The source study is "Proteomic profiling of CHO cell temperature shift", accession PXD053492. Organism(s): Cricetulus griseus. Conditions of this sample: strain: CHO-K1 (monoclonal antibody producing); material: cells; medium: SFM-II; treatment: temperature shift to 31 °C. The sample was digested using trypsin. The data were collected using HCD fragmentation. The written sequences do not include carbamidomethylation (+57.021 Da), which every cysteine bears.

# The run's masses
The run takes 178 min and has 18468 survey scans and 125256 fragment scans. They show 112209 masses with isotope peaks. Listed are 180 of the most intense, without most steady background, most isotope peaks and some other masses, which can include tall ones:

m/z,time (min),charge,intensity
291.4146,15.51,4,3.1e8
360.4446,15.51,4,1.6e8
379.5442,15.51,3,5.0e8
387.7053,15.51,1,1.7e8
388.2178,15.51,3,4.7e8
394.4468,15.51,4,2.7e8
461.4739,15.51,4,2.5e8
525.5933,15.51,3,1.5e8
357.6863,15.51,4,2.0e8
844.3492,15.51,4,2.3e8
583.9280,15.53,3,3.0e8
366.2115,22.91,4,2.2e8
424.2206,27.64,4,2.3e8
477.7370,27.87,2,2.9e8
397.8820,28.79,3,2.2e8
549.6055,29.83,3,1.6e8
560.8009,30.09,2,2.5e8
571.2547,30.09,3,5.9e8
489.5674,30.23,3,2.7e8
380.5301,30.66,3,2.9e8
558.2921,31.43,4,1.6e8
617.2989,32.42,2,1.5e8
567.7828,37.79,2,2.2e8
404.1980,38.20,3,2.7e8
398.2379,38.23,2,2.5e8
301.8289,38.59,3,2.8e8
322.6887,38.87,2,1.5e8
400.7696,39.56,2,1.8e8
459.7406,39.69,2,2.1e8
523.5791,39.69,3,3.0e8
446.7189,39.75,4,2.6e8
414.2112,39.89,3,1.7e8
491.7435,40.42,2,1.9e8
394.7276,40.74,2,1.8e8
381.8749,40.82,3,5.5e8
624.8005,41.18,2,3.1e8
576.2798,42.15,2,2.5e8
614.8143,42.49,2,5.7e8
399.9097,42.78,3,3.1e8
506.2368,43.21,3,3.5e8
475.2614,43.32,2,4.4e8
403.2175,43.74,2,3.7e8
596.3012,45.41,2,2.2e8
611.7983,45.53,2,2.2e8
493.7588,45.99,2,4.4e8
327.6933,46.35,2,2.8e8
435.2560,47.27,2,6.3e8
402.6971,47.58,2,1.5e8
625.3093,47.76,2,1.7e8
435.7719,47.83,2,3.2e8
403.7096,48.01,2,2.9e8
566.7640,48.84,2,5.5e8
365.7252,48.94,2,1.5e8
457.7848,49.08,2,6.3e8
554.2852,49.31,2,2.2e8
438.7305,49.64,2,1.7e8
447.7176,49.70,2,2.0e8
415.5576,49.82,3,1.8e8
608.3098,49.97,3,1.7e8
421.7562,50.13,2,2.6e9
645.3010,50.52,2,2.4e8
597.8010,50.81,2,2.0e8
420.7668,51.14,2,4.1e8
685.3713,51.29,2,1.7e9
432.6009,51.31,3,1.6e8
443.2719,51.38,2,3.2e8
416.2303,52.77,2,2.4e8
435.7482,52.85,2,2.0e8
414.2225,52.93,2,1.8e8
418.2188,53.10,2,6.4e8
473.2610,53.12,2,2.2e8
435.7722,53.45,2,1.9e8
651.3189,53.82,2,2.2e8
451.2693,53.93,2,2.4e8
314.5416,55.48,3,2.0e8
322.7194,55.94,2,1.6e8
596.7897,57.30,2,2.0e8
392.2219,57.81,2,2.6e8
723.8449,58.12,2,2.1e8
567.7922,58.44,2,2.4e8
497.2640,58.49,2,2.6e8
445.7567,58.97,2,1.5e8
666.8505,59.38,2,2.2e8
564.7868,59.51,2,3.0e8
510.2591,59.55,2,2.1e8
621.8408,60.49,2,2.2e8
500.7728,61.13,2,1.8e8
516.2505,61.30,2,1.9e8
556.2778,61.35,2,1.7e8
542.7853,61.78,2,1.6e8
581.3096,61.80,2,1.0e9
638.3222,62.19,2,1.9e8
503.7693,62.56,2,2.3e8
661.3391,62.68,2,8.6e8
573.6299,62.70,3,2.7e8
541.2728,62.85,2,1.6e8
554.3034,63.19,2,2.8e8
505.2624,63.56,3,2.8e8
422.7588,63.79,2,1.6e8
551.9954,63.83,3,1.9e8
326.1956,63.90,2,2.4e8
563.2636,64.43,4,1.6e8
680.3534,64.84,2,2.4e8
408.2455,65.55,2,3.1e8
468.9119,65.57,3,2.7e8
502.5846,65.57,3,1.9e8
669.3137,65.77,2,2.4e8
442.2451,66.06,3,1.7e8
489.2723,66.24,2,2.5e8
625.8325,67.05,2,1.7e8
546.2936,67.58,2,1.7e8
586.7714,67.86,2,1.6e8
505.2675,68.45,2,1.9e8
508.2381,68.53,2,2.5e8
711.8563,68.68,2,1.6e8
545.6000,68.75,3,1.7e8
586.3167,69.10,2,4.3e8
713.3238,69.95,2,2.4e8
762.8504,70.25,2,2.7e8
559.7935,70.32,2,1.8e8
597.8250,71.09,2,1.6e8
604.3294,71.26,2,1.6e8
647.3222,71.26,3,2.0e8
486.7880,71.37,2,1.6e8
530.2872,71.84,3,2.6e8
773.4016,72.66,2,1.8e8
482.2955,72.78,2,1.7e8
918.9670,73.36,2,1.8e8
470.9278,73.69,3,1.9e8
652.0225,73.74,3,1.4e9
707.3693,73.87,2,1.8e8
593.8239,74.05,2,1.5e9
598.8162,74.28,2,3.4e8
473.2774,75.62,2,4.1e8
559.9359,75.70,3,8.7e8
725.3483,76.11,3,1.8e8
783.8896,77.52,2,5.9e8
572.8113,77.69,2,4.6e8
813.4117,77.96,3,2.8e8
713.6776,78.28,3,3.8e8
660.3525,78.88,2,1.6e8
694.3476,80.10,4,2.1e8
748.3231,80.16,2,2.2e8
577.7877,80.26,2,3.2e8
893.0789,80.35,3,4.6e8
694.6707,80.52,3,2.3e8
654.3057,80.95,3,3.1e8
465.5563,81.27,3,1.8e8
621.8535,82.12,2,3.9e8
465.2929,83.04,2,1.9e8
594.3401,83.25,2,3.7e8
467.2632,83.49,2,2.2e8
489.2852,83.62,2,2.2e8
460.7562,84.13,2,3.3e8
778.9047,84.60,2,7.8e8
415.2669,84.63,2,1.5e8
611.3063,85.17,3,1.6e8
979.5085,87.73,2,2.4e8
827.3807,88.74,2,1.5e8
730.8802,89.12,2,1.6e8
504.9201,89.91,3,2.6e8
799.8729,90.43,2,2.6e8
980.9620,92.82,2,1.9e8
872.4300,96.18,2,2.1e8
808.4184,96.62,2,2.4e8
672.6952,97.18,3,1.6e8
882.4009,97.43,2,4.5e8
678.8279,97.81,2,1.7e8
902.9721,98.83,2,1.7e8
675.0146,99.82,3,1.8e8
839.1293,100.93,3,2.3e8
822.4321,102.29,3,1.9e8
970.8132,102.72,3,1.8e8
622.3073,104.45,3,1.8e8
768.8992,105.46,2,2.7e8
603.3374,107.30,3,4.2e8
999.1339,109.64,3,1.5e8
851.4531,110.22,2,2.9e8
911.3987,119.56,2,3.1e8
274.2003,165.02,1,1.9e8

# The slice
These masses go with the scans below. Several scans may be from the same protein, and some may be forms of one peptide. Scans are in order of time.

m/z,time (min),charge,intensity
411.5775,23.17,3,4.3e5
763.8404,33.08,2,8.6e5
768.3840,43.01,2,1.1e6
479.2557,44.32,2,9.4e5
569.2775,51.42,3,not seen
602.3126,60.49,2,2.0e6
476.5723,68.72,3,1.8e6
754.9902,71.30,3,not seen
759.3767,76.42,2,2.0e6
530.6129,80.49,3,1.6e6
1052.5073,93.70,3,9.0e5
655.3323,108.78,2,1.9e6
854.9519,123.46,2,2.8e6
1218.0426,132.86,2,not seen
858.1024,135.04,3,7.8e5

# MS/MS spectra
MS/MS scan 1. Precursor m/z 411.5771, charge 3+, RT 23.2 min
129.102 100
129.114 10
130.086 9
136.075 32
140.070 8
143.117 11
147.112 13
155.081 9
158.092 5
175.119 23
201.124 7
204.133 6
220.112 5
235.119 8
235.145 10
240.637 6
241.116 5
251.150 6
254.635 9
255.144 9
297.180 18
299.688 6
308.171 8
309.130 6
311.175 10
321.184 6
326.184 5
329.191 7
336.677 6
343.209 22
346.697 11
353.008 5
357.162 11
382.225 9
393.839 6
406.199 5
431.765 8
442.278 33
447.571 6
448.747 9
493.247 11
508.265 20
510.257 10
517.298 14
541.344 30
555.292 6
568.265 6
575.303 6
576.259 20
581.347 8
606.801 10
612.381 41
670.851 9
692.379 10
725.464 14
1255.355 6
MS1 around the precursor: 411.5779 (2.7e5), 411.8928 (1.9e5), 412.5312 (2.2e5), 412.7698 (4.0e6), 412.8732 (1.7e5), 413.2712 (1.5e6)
Interpretation: AKNGHLAVVAPR (near certain)
From: Unconventional myosin-Ic (Myo1c, A0A8C2M4C8)
Explained peaks: {"y1": 175.12, "y3": 343.21, "y4": 442.28, "y5": 541.34, "y6": 612.38, "y7": 725.46, "y8^2": 431.77, "y10^2": 517.30, "y11^2": 581.35, "b5": 508.27, "b5^2": 254.64, "b6^2": 311.18, "b7": 692.38, "b7^2": 346.70, "y1-17": 158.09, "y2-17": 255.14, "y3-17": 326.18, "int GHL": 308.17, "int NGH": 309.13, "immonium R": 129.11}

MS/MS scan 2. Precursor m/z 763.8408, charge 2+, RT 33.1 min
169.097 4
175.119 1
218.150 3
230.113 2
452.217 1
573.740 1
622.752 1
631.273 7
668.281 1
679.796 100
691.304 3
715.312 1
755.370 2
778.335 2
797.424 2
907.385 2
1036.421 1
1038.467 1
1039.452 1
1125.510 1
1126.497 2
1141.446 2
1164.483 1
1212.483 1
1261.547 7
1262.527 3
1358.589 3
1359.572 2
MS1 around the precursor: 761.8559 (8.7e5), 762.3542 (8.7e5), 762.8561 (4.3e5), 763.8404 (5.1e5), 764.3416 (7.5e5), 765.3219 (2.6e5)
Interpretation: PAPPQEESPCSEAK (near certain)
From: MAP7 domain-containing protein 1 isoform X2 (Map7d1, A0A9J7FCK6)
Explained peaks: {"y2": 218.15, "y6": 691.30, "y7": 778.34, "y8": 907.39, "y9": 1036.42, "y10": 1164.48, "y11": 1261.55, "y11^2": 631.27, "y12": 1358.59, "y12^2": 679.80, "y13^2": 715.31, "b2": 169.10, "y10-18^2": 573.74, "y11-17^2": 622.75}

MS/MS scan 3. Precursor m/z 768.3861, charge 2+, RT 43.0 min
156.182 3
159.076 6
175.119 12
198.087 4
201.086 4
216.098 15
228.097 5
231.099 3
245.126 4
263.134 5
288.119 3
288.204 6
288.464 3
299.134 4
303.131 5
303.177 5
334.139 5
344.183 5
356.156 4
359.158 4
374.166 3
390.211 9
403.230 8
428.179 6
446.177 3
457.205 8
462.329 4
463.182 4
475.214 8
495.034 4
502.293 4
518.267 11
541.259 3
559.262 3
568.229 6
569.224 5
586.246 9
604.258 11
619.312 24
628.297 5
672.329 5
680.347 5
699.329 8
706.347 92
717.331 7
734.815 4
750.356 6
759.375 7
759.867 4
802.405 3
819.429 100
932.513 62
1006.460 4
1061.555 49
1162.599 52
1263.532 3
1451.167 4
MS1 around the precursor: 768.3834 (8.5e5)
Interpretation: ASSQTEILSTQSQR (near certain)
From: Golgin subfamily B member 1 isoform X11 (Golgb1, A0A9J7JGC2)
Explained peaks: {"y1": 175.12, "y2": 303.18, "y3": 390.21, "y4": 518.27, "y5": 619.31, "y6": 706.35, "y7": 819.43, "y8": 932.51, "y9": 1061.56, "y10": 1162.60, "b2": 159.08, "b4": 374.17, "b5": 475.21, "b6": 604.26, "y7-17": 802.41, "y12-18^2": 680.35, "b3-18": 228.10, "b4-18": 356.16, "b5-18": 457.21, "b6-18": 586.25, "b7-18": 699.33, "parent-18^2": 759.38, "parent-17^2": 759.87, "int SQ-18": 198.09, "int SQ": 216.10, "int TE": 231.10, "int SSQ": 303.13, "int TEI": 344.18, "int QTE": 359.16}

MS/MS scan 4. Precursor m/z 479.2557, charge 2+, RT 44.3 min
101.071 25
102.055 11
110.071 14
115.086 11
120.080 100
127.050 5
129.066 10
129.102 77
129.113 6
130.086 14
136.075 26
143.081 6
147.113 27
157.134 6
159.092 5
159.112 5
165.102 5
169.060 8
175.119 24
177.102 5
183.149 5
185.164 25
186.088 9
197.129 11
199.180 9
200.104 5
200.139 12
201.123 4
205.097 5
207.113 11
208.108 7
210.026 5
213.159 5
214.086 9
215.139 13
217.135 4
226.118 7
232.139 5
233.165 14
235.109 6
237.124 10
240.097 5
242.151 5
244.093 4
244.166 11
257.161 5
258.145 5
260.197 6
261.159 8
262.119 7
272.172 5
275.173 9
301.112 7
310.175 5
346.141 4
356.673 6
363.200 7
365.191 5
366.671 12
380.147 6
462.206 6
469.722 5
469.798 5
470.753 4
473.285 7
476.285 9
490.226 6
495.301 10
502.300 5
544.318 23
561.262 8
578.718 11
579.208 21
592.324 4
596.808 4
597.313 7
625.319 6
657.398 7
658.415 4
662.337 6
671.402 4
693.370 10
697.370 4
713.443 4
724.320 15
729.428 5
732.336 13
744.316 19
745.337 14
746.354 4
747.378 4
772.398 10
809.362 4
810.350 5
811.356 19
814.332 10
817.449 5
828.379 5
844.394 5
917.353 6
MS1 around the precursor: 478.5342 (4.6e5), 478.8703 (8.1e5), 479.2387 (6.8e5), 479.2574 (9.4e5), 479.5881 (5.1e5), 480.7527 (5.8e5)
Interpretation: GDQIAQLGR (very likely)
From: Cathepsin Z (ctsz, Q9EPP7)
Explained peaks: {"y1": 175.12, "y2": 232.14, "y4": 473.29, "y5": 544.32, "y6": 657.40, "b3": 301.11, "immonium Q": 101.07, "immonium R": 129.11}

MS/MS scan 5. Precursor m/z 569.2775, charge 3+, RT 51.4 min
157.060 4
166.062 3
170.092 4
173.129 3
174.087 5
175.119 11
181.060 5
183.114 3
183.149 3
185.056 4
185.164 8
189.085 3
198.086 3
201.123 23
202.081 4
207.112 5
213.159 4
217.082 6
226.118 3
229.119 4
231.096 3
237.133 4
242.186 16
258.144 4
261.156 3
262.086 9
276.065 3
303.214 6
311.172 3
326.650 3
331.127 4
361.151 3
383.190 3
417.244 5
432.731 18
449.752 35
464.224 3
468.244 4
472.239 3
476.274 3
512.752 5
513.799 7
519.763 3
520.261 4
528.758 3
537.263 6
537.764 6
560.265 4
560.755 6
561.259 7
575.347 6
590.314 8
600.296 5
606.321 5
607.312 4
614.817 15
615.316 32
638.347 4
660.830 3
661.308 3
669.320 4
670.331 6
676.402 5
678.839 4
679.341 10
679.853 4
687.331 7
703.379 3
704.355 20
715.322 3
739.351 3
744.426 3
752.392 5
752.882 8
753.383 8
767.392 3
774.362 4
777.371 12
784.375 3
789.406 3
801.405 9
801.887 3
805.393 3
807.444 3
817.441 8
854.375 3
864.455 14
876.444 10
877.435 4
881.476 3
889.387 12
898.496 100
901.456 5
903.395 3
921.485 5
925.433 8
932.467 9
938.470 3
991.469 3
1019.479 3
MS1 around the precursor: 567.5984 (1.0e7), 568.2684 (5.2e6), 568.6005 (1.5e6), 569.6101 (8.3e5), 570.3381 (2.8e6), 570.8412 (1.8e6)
Interpretation: DLKDQSSDLNNSLEK (near certain)
From: Golgin subfamily B member 1 isoform X11 (Golgb1, A0A9J7JGC2)
Explained peaks: {"y4": 476.27, "y5": 590.31, "y6": 704.36, "y7": 817.44, "y8": 932.47, "y13^2": 739.35, "b2": 229.12, "b4": 472.24, "b5": 600.30, "b6": 687.33, "b7": 774.36, "b8": 889.39, "y2-18": 258.14, "b6-18": 669.32, "a2": 201.12}

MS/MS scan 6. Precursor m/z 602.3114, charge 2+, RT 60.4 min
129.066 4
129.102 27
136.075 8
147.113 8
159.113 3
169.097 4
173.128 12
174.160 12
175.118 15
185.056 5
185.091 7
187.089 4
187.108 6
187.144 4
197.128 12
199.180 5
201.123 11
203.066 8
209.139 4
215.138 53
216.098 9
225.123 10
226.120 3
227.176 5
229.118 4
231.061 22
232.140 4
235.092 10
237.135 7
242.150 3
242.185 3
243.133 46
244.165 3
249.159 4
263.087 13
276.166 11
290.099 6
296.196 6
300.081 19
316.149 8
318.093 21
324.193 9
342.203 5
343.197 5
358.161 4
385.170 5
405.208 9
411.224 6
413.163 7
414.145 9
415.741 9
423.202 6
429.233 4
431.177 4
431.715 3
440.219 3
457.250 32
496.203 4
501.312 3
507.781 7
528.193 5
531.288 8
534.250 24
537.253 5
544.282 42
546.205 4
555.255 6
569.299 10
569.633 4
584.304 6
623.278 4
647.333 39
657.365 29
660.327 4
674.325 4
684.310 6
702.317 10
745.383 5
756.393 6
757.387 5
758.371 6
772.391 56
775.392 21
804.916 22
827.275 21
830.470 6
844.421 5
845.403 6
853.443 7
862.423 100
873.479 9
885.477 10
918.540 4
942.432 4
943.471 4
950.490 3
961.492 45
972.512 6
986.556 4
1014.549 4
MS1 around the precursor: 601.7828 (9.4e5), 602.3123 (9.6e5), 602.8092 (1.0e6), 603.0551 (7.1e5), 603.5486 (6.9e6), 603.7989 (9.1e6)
Interpretation: ELVSQLEETR (near certain)
From: Golgin subfamily B member 1 isoform X11 (Golgb1, A0A9J7JGC2)
Explained peaks: {"y1": 175.12, "y2": 276.17, "y3": 405.21, "y4": 534.25, "y5": 647.33, "y6": 775.39, "y7": 862.42, "y7^2": 431.72, "y8": 961.49, "b2": 243.13, "b3": 342.20, "b4": 429.23, "y6-18": 757.39, "y6-17": 758.37, "y7-18": 844.42, "y7-17": 845.40, "y7-17^2": 423.20, "b2-18": 225.12, "b3-18": 324.19, "b4-18": 411.22, "a2": 215.14}
Probable co-eluting peptide: DDSLDLSPQGR [z=2] - b2 231.06, y2 232.14, b3 318.09, b4 431.18, y4 457.25, y5 544.28, b5 546.21, y6 657.37, y7 772.39, y8 885.48, y9 972.51

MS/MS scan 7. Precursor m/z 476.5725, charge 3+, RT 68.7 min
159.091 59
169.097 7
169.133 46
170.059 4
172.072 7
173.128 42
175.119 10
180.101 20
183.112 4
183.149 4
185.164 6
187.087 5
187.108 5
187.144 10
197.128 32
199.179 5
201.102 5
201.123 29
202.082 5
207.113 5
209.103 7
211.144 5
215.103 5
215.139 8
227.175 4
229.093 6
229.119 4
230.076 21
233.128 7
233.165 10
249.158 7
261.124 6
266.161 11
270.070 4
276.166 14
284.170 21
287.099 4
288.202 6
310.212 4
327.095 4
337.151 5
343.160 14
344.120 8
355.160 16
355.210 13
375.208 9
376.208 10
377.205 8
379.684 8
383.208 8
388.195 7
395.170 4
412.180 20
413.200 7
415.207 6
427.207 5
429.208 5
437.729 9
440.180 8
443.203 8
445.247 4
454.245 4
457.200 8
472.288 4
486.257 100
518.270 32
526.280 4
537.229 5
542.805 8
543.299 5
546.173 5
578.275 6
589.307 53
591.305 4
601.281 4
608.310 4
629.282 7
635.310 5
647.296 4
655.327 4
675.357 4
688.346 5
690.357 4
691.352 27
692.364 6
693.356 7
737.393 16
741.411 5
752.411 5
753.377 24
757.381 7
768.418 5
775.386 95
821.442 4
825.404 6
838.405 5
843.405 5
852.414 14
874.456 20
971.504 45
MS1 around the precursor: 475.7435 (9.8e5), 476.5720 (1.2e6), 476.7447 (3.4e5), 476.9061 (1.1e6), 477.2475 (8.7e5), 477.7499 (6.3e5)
Interpretation: GGNDLPVWAYAHK (near certain)
From: Cathepsin Z (ctsz, Q9EPP7)
Explained peaks: {"y2": 284.17, "y3": 355.21, "y4": 518.27, "y5": 589.31, "y6": 775.39, "y6^2": 388.20, "y7": 874.46, "y7^2": 437.73, "y8": 971.50, "y8^2": 486.26, "y9^2": 542.81, "b3": 229.09, "b4": 344.12, "b5": 457.20, "y2-18": 266.16, "y6-17^2": 379.68, "y10-18^2": 591.31, "b4-17": 327.10, "b5-17": 440.18, "b6-17": 537.23, "b7-18": 635.31, "a5": 429.21, "int PV-28": 169.13, "int GN": 172.07, "int LP-28": 183.15, "int PV": 197.13, "int DL-28": 201.12, "int ND-28": 202.08, "int AH": 209.10, "int LP": 211.14, "int DL": 229.12, "int ND": 230.08, "int GND": 287.10, "int LPV": 310.21, "int NDL": 343.16, "int PVW": 383.21, "int AYAH": 443.20, "int PVWA": 454.25, "int PVWAYA": 688.35, "immonium W": 159.09}

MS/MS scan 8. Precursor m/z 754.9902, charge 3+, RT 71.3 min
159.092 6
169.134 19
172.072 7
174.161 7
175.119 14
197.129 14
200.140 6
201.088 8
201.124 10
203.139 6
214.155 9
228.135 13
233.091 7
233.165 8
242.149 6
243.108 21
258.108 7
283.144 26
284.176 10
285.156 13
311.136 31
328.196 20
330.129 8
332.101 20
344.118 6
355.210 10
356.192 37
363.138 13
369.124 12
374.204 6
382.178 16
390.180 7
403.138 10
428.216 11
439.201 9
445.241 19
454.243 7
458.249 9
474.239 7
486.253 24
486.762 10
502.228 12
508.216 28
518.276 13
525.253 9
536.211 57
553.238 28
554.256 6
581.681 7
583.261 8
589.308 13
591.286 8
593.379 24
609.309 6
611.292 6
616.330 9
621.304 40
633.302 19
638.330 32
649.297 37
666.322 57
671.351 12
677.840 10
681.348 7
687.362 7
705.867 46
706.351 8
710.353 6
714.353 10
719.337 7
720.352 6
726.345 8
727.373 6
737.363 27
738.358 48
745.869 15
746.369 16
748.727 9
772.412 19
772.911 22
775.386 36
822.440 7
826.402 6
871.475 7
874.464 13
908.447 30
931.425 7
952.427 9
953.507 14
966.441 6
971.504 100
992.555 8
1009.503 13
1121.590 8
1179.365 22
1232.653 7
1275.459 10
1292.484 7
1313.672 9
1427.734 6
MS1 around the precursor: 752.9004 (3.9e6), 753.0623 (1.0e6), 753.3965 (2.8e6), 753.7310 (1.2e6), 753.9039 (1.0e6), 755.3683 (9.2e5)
Compared with scan 7, the neutral mass is about 835.25 Da heavier. Shared peaks include that scan's y2, y3, y4, y5, y6, y7, y8 and y8^2. Shifted by that mass: scan 7's b4 to 1179.37 (b12 here).
Interpretation: CGNAGSCEGGNDLPVWAYAHK (near certain)
From: Cathepsin Z (ctsz, Q9EPP7)
Explained peaks: {"y2": 284.18, "y3": 355.21, "y4": 518.28, "y5": 589.31, "y6": 775.39, "y7": 874.46, "y8": 971.50, "y8^2": 486.25, "y11": 1313.67, "y13": 1427.73, "y13^2": 714.35, "y18^2": 966.44, "b3": 332.10, "b4": 403.14, "b12": 1179.37, "b13": 1292.48, "b13-17": 1275.46, "int GNA": 243.11, "int GGND": 344.12, "int PVWA": 454.24, "immonium W": 159.09}

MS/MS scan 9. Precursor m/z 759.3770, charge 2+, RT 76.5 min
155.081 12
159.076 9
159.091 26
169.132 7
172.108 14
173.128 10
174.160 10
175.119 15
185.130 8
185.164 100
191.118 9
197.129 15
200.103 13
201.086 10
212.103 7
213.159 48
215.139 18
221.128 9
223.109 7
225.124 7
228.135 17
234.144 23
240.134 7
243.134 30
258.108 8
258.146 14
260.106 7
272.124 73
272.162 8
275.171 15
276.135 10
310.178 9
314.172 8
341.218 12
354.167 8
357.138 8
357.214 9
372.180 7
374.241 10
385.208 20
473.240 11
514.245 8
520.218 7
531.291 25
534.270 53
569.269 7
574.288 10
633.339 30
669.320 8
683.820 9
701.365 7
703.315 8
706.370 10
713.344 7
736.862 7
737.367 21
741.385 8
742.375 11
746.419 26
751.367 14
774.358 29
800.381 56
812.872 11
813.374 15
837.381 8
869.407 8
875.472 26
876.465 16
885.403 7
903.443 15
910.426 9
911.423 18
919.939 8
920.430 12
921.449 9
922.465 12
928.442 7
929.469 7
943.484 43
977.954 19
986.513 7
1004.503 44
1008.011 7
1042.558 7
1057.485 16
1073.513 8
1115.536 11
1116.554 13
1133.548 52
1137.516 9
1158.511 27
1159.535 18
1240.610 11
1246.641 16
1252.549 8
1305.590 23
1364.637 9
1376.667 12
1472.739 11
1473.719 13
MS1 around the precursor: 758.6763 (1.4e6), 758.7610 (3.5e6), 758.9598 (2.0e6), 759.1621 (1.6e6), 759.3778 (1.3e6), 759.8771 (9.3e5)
Interpretation: AAELEEELVCVQK (near certain)
From: Golgin subfamily B member 1 isoform X11 (Golgb1, A0A9J7JGC2)
Explained peaks: {"y2": 275.17, "y3": 374.24, "y4": 534.27, "y5": 633.34, "y6": 746.42, "y7": 875.47, "y8": 1004.50, "y9": 1133.55, "y10": 1246.64, "b3": 272.12, "b4": 385.21, "b5": 514.25, "b8": 885.40, "y2-17": 258.15, "y3-17": 357.21, "y8-18": 986.51, "y9-18": 1115.54, "int AEL": 314.17}

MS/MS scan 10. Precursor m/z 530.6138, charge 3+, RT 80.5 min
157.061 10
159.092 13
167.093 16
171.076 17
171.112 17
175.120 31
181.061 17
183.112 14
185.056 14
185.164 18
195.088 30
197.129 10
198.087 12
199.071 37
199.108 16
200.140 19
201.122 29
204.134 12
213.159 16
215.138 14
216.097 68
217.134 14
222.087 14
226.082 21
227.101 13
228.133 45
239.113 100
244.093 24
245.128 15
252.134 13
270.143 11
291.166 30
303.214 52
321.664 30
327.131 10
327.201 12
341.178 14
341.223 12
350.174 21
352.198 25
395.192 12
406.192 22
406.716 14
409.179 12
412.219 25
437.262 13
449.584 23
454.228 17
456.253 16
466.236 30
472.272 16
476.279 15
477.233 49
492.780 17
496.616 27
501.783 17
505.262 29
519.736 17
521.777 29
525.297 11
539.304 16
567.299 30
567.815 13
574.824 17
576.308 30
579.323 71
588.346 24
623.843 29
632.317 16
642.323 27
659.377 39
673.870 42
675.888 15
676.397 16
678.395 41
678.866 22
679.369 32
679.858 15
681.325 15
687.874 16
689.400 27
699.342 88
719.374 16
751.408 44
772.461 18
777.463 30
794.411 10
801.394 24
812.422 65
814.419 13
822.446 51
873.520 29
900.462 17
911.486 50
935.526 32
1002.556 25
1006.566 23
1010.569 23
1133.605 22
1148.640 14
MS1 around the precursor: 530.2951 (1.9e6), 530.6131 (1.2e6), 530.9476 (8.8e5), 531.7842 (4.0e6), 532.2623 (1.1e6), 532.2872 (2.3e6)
Interpretation: TNQLMETLENIRK (near certain)
From: Golgin subfamily B member 1 isoform X11 (Golgb1, A0A9J7JGC2)
Explained peaks: {"y2": 303.21, "y5": 659.38, "y6": 772.46, "y7": 873.52, "y7^2": 437.26, "y8": 1002.56, "y8^2": 501.78, "y9": 1133.61, "y9^2": 567.30, "y10^2": 623.84, "y11^2": 687.87, "b2": 216.10, "y3-17^2": 200.14, "y8-18^2": 492.78, "y11-18^2": 678.87, "y11-17^2": 679.37, "b2-18": 198.09, "b2-17": 199.07, "b3-17": 327.13}

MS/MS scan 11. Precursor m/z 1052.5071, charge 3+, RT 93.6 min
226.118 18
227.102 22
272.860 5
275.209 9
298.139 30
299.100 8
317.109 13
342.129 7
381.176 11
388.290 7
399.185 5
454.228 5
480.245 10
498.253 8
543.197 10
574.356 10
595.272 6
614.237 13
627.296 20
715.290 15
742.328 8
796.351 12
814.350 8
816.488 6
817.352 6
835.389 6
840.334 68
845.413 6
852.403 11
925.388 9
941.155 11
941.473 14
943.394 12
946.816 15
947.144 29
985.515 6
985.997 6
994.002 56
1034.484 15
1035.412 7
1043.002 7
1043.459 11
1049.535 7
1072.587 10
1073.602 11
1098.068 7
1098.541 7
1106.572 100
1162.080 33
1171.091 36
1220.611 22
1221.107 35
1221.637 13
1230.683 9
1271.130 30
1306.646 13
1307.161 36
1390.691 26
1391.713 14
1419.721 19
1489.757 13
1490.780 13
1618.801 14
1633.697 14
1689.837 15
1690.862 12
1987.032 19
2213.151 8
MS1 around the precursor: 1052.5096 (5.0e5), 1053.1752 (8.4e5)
Interpretation: NSDPEATVEPQPSLAEVCSAQQELGELKK picked at isotope +1 (near certain)
From: Golgin subfamily B member 1 isoform X11 (Golgb1, A0A9J7JGC2)
Explained peaks: {"y2": 275.21, "y3": 388.29, "y5": 574.36, "y7": 816.49, "y9": 1072.59, "y11": 1230.68, "y12": 1390.69, "y13": 1489.76, "y14": 1618.80, "y15": 1689.84, "y15^2": 845.41, "y18": 1987.03, "y18^2": 994.00, "y20^2": 1106.57, "y21^2": 1171.09, "y22^2": 1220.61, "y23^2": 1271.13, "y24^2": 1306.65, "y26^2": 1419.72, "b3": 317.11, "b5": 543.20, "b6": 614.24, "b7": 715.29, "b8": 814.35, "b9": 943.39, "y18-17^2": 985.52, "y19-17^2": 1049.54, "y20-17^2": 1098.07, "y21-18^2": 1162.08, "b3-18": 299.10, "b8-18": 796.35, "b9-18": 925.39, "int PQ": 226.12, "int PE": 227.10, "int PEA": 298.14, "int DPE": 342.13, "int PEAT": 399.19, "int VEPQ": 454.23, "int PEATV": 498.25, "int PEATVE": 627.30, "y22^2 iso1": 1221.11}

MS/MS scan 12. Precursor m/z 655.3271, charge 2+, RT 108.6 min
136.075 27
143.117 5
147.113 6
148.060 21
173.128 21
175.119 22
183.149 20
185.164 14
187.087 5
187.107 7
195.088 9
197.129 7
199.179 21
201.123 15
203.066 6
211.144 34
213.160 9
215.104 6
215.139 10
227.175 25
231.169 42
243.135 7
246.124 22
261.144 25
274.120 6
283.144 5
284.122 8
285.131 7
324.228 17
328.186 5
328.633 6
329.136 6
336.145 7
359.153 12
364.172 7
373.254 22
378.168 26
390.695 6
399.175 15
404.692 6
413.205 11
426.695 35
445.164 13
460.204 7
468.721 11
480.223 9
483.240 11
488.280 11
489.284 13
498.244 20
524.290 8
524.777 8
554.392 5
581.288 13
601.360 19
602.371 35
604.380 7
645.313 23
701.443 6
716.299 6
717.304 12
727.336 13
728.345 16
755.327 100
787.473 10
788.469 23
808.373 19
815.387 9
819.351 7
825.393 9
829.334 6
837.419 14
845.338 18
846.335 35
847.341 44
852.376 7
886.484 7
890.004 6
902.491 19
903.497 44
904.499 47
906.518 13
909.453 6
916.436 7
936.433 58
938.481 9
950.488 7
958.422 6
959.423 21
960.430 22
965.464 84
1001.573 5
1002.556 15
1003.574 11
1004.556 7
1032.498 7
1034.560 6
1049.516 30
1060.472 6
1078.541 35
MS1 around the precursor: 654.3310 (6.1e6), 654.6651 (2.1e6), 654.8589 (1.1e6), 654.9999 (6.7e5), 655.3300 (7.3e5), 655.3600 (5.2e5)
Interpretation: NFHVFYQLLE (near certain)
From: Unconventional myosin-Ic (Myo1c, A0A8C2M4C8)
Explained peaks: {"y1": 148.06, "y2": 261.14, "y8^2": 524.78, "b3": 399.18, "b4": 498.24, "b5": 645.31, "b6": 808.37, "b6^2": 404.69, "b7": 936.43, "b7^2": 468.72, "b8": 1049.52, "y2-18": 243.14, "b7-17^2": 460.20, "b8-17": 1032.50, "immonium Y": 136.08}

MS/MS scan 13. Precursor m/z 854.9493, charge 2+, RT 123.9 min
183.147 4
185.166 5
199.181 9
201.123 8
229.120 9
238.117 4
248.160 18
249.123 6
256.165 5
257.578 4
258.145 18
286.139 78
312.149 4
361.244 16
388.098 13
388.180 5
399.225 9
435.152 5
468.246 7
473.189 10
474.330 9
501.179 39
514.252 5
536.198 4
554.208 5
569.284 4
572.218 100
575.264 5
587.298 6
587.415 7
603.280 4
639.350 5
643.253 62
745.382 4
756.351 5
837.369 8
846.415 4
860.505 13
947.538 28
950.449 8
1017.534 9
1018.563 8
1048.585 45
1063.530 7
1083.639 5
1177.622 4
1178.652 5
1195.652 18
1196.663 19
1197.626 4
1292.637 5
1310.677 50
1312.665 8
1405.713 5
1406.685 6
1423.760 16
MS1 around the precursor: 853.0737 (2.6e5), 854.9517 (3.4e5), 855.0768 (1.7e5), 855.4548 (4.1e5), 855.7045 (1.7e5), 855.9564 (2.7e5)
Interpretation: DGIIDFTSGSELLITK (near certain)
From: Unconventional myosin-Ic (Myo1c, A0A8C2M4C8)
Explained peaks: {"y2": 248.16, "y3": 361.24, "y4": 474.33, "y5": 587.42, "y8": 860.51, "y9": 947.54, "y10": 1048.59, "y11": 1195.65, "y12": 1310.68, "y13": 1423.76, "b3": 286.14, "b4": 399.23, "b5": 514.25, "a3": 258.15, "int FT": 249.12, "y11 iso1": 1196.66}

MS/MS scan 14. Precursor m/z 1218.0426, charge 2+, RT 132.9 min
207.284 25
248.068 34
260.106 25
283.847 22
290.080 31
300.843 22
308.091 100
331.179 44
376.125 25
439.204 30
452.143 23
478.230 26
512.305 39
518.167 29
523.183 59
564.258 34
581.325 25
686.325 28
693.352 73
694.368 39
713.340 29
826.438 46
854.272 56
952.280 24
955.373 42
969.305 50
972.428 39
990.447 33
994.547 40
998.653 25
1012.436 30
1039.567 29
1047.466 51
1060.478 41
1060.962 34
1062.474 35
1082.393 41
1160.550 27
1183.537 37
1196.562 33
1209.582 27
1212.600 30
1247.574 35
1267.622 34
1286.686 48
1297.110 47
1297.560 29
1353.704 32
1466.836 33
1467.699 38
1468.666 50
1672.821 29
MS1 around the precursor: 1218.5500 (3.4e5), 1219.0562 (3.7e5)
Interpretation: GAWPSTLLSVQNVIDCGNAGSCE (very likely)
From: Cathepsin Z (ctsz, Q9EPP7)
Explained peaks: {"y2": 308.09, "y4": 452.14, "y5": 523.18, "y8": 854.27, "y9": 969.31, "y10": 1082.39, "b8": 826.44, "b13": 1353.70, "y2-18": 290.08, "y9-17": 952.28, "b10-18": 994.55, "int PSTLL": 512.31}

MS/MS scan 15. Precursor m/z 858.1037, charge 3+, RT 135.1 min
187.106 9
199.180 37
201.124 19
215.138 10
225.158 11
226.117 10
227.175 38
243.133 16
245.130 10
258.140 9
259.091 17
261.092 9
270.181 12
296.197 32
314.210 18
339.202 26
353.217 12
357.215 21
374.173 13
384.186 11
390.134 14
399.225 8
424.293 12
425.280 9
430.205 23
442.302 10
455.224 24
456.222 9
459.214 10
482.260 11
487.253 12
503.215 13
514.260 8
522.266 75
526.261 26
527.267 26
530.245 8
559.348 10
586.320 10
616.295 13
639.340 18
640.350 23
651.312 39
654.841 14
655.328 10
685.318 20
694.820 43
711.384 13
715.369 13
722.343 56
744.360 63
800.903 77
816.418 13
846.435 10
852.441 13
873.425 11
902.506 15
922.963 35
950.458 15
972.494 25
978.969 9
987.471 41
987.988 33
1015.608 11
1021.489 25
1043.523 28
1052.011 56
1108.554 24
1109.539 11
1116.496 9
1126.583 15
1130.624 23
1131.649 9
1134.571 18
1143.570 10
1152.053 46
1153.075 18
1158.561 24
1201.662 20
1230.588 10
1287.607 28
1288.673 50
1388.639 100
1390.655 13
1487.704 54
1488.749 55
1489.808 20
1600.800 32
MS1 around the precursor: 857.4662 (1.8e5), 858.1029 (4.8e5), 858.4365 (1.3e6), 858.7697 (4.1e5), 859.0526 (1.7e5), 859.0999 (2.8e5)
Interpretation: LGVSLEEMLLVTEDALHAEPYSR (near certain)
From: N-acetylgalactosamine kinase (H671_6g15682, A0A061I297)
Explained peaks: {"y4": 522.27, "y5": 651.31, "y6": 722.34, "y7^2": 430.21, "y9": 1043.52, "y10": 1158.56, "y11": 1287.61, "y12": 1388.64, "y12^2": 694.82, "y13": 1487.70, "y13^2": 744.36, "y14^2": 800.90, "y16^2": 922.96, "y17^2": 987.47, "y18^2": 1052.01, "y19^2": 1108.55, "y20^2": 1152.05, "b3": 270.18, "b4": 357.22, "b9": 972.49, "b15": 1600.80, "y17-17^2": 978.97, "y20-17^2": 1143.57, "b4-18": 339.20, "parent-17^3": 852.44, "int VS": 187.11, "int LL-28": 199.18, "int SL": 201.12, "int LE-28": 215.14, "int LL": 227.18, "int LE": 243.13, "int ML": 245.13, "int EE": 259.09, "int EM": 261.09, "int LVT-18": 296.20, "int LVT": 314.21, "int EML": 374.17, "int EEM": 390.13, "int LEEM": 503.22}

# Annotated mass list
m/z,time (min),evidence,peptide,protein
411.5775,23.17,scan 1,AKNGHLAVVAPR,Myo1c
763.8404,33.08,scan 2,PAPPQEESPCSEAK,Map7d1
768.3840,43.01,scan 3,ASSQTEILSTQSQR,Golgb1
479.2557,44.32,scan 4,GDQIAQLGR,ctsz
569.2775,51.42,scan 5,DLKDQSSDLNNSLEK,Golgb1
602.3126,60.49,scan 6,ELVSQLEETR,Golgb1
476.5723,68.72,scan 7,GGNDLPVWAYAHK,ctsz
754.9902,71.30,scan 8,CGNAGSCEGGNDLPVWAYAHK,ctsz
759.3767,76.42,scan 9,AAELEEELVCVQK,Golgb1
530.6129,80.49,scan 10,TNQLMETLENIRK,Golgb1
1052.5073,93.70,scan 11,NSDPEATVEPQPSLAEVCSAQQELGELKK picked at isotope +1,Golgb1
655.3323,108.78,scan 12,NFHVFYQLLE,Myo1c
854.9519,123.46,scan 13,DGIIDFTSGSELLITK,Myo1c
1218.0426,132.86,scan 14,GAWPSTLLSVQNVIDCGNAGSCE,ctsz
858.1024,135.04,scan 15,LGVSLEEMLLVTEDALHAEPYSR,N-acetylgalactosamine kinase (A0A061I297)

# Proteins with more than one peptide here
- Scans 1, 12 and 13: 3 peptides of Unconventional myosin-Ic (Myo1c, A0A8C2M4C8). These scans cover residues 236-245 and 1032-1059 of its 1063 residues.
- Scans 3, 5, 6, 9, 10 and 11: 6 peptides of Golgin subfamily B member 1 isoform X11 (Golgb1, A0A9J7JGC2). These scans cover residues 2912-2921, 2940-2954, 3062-3074, 3269-3281, 3603-3616 and 3733-3761 of its 3866 residues.
- Scans 4, 7, 8 and 14: 4 peptides of Cathepsin Z (ctsz, Q9EPP7). These scans cover residues 41-49 and 113-148 of its 306 residues.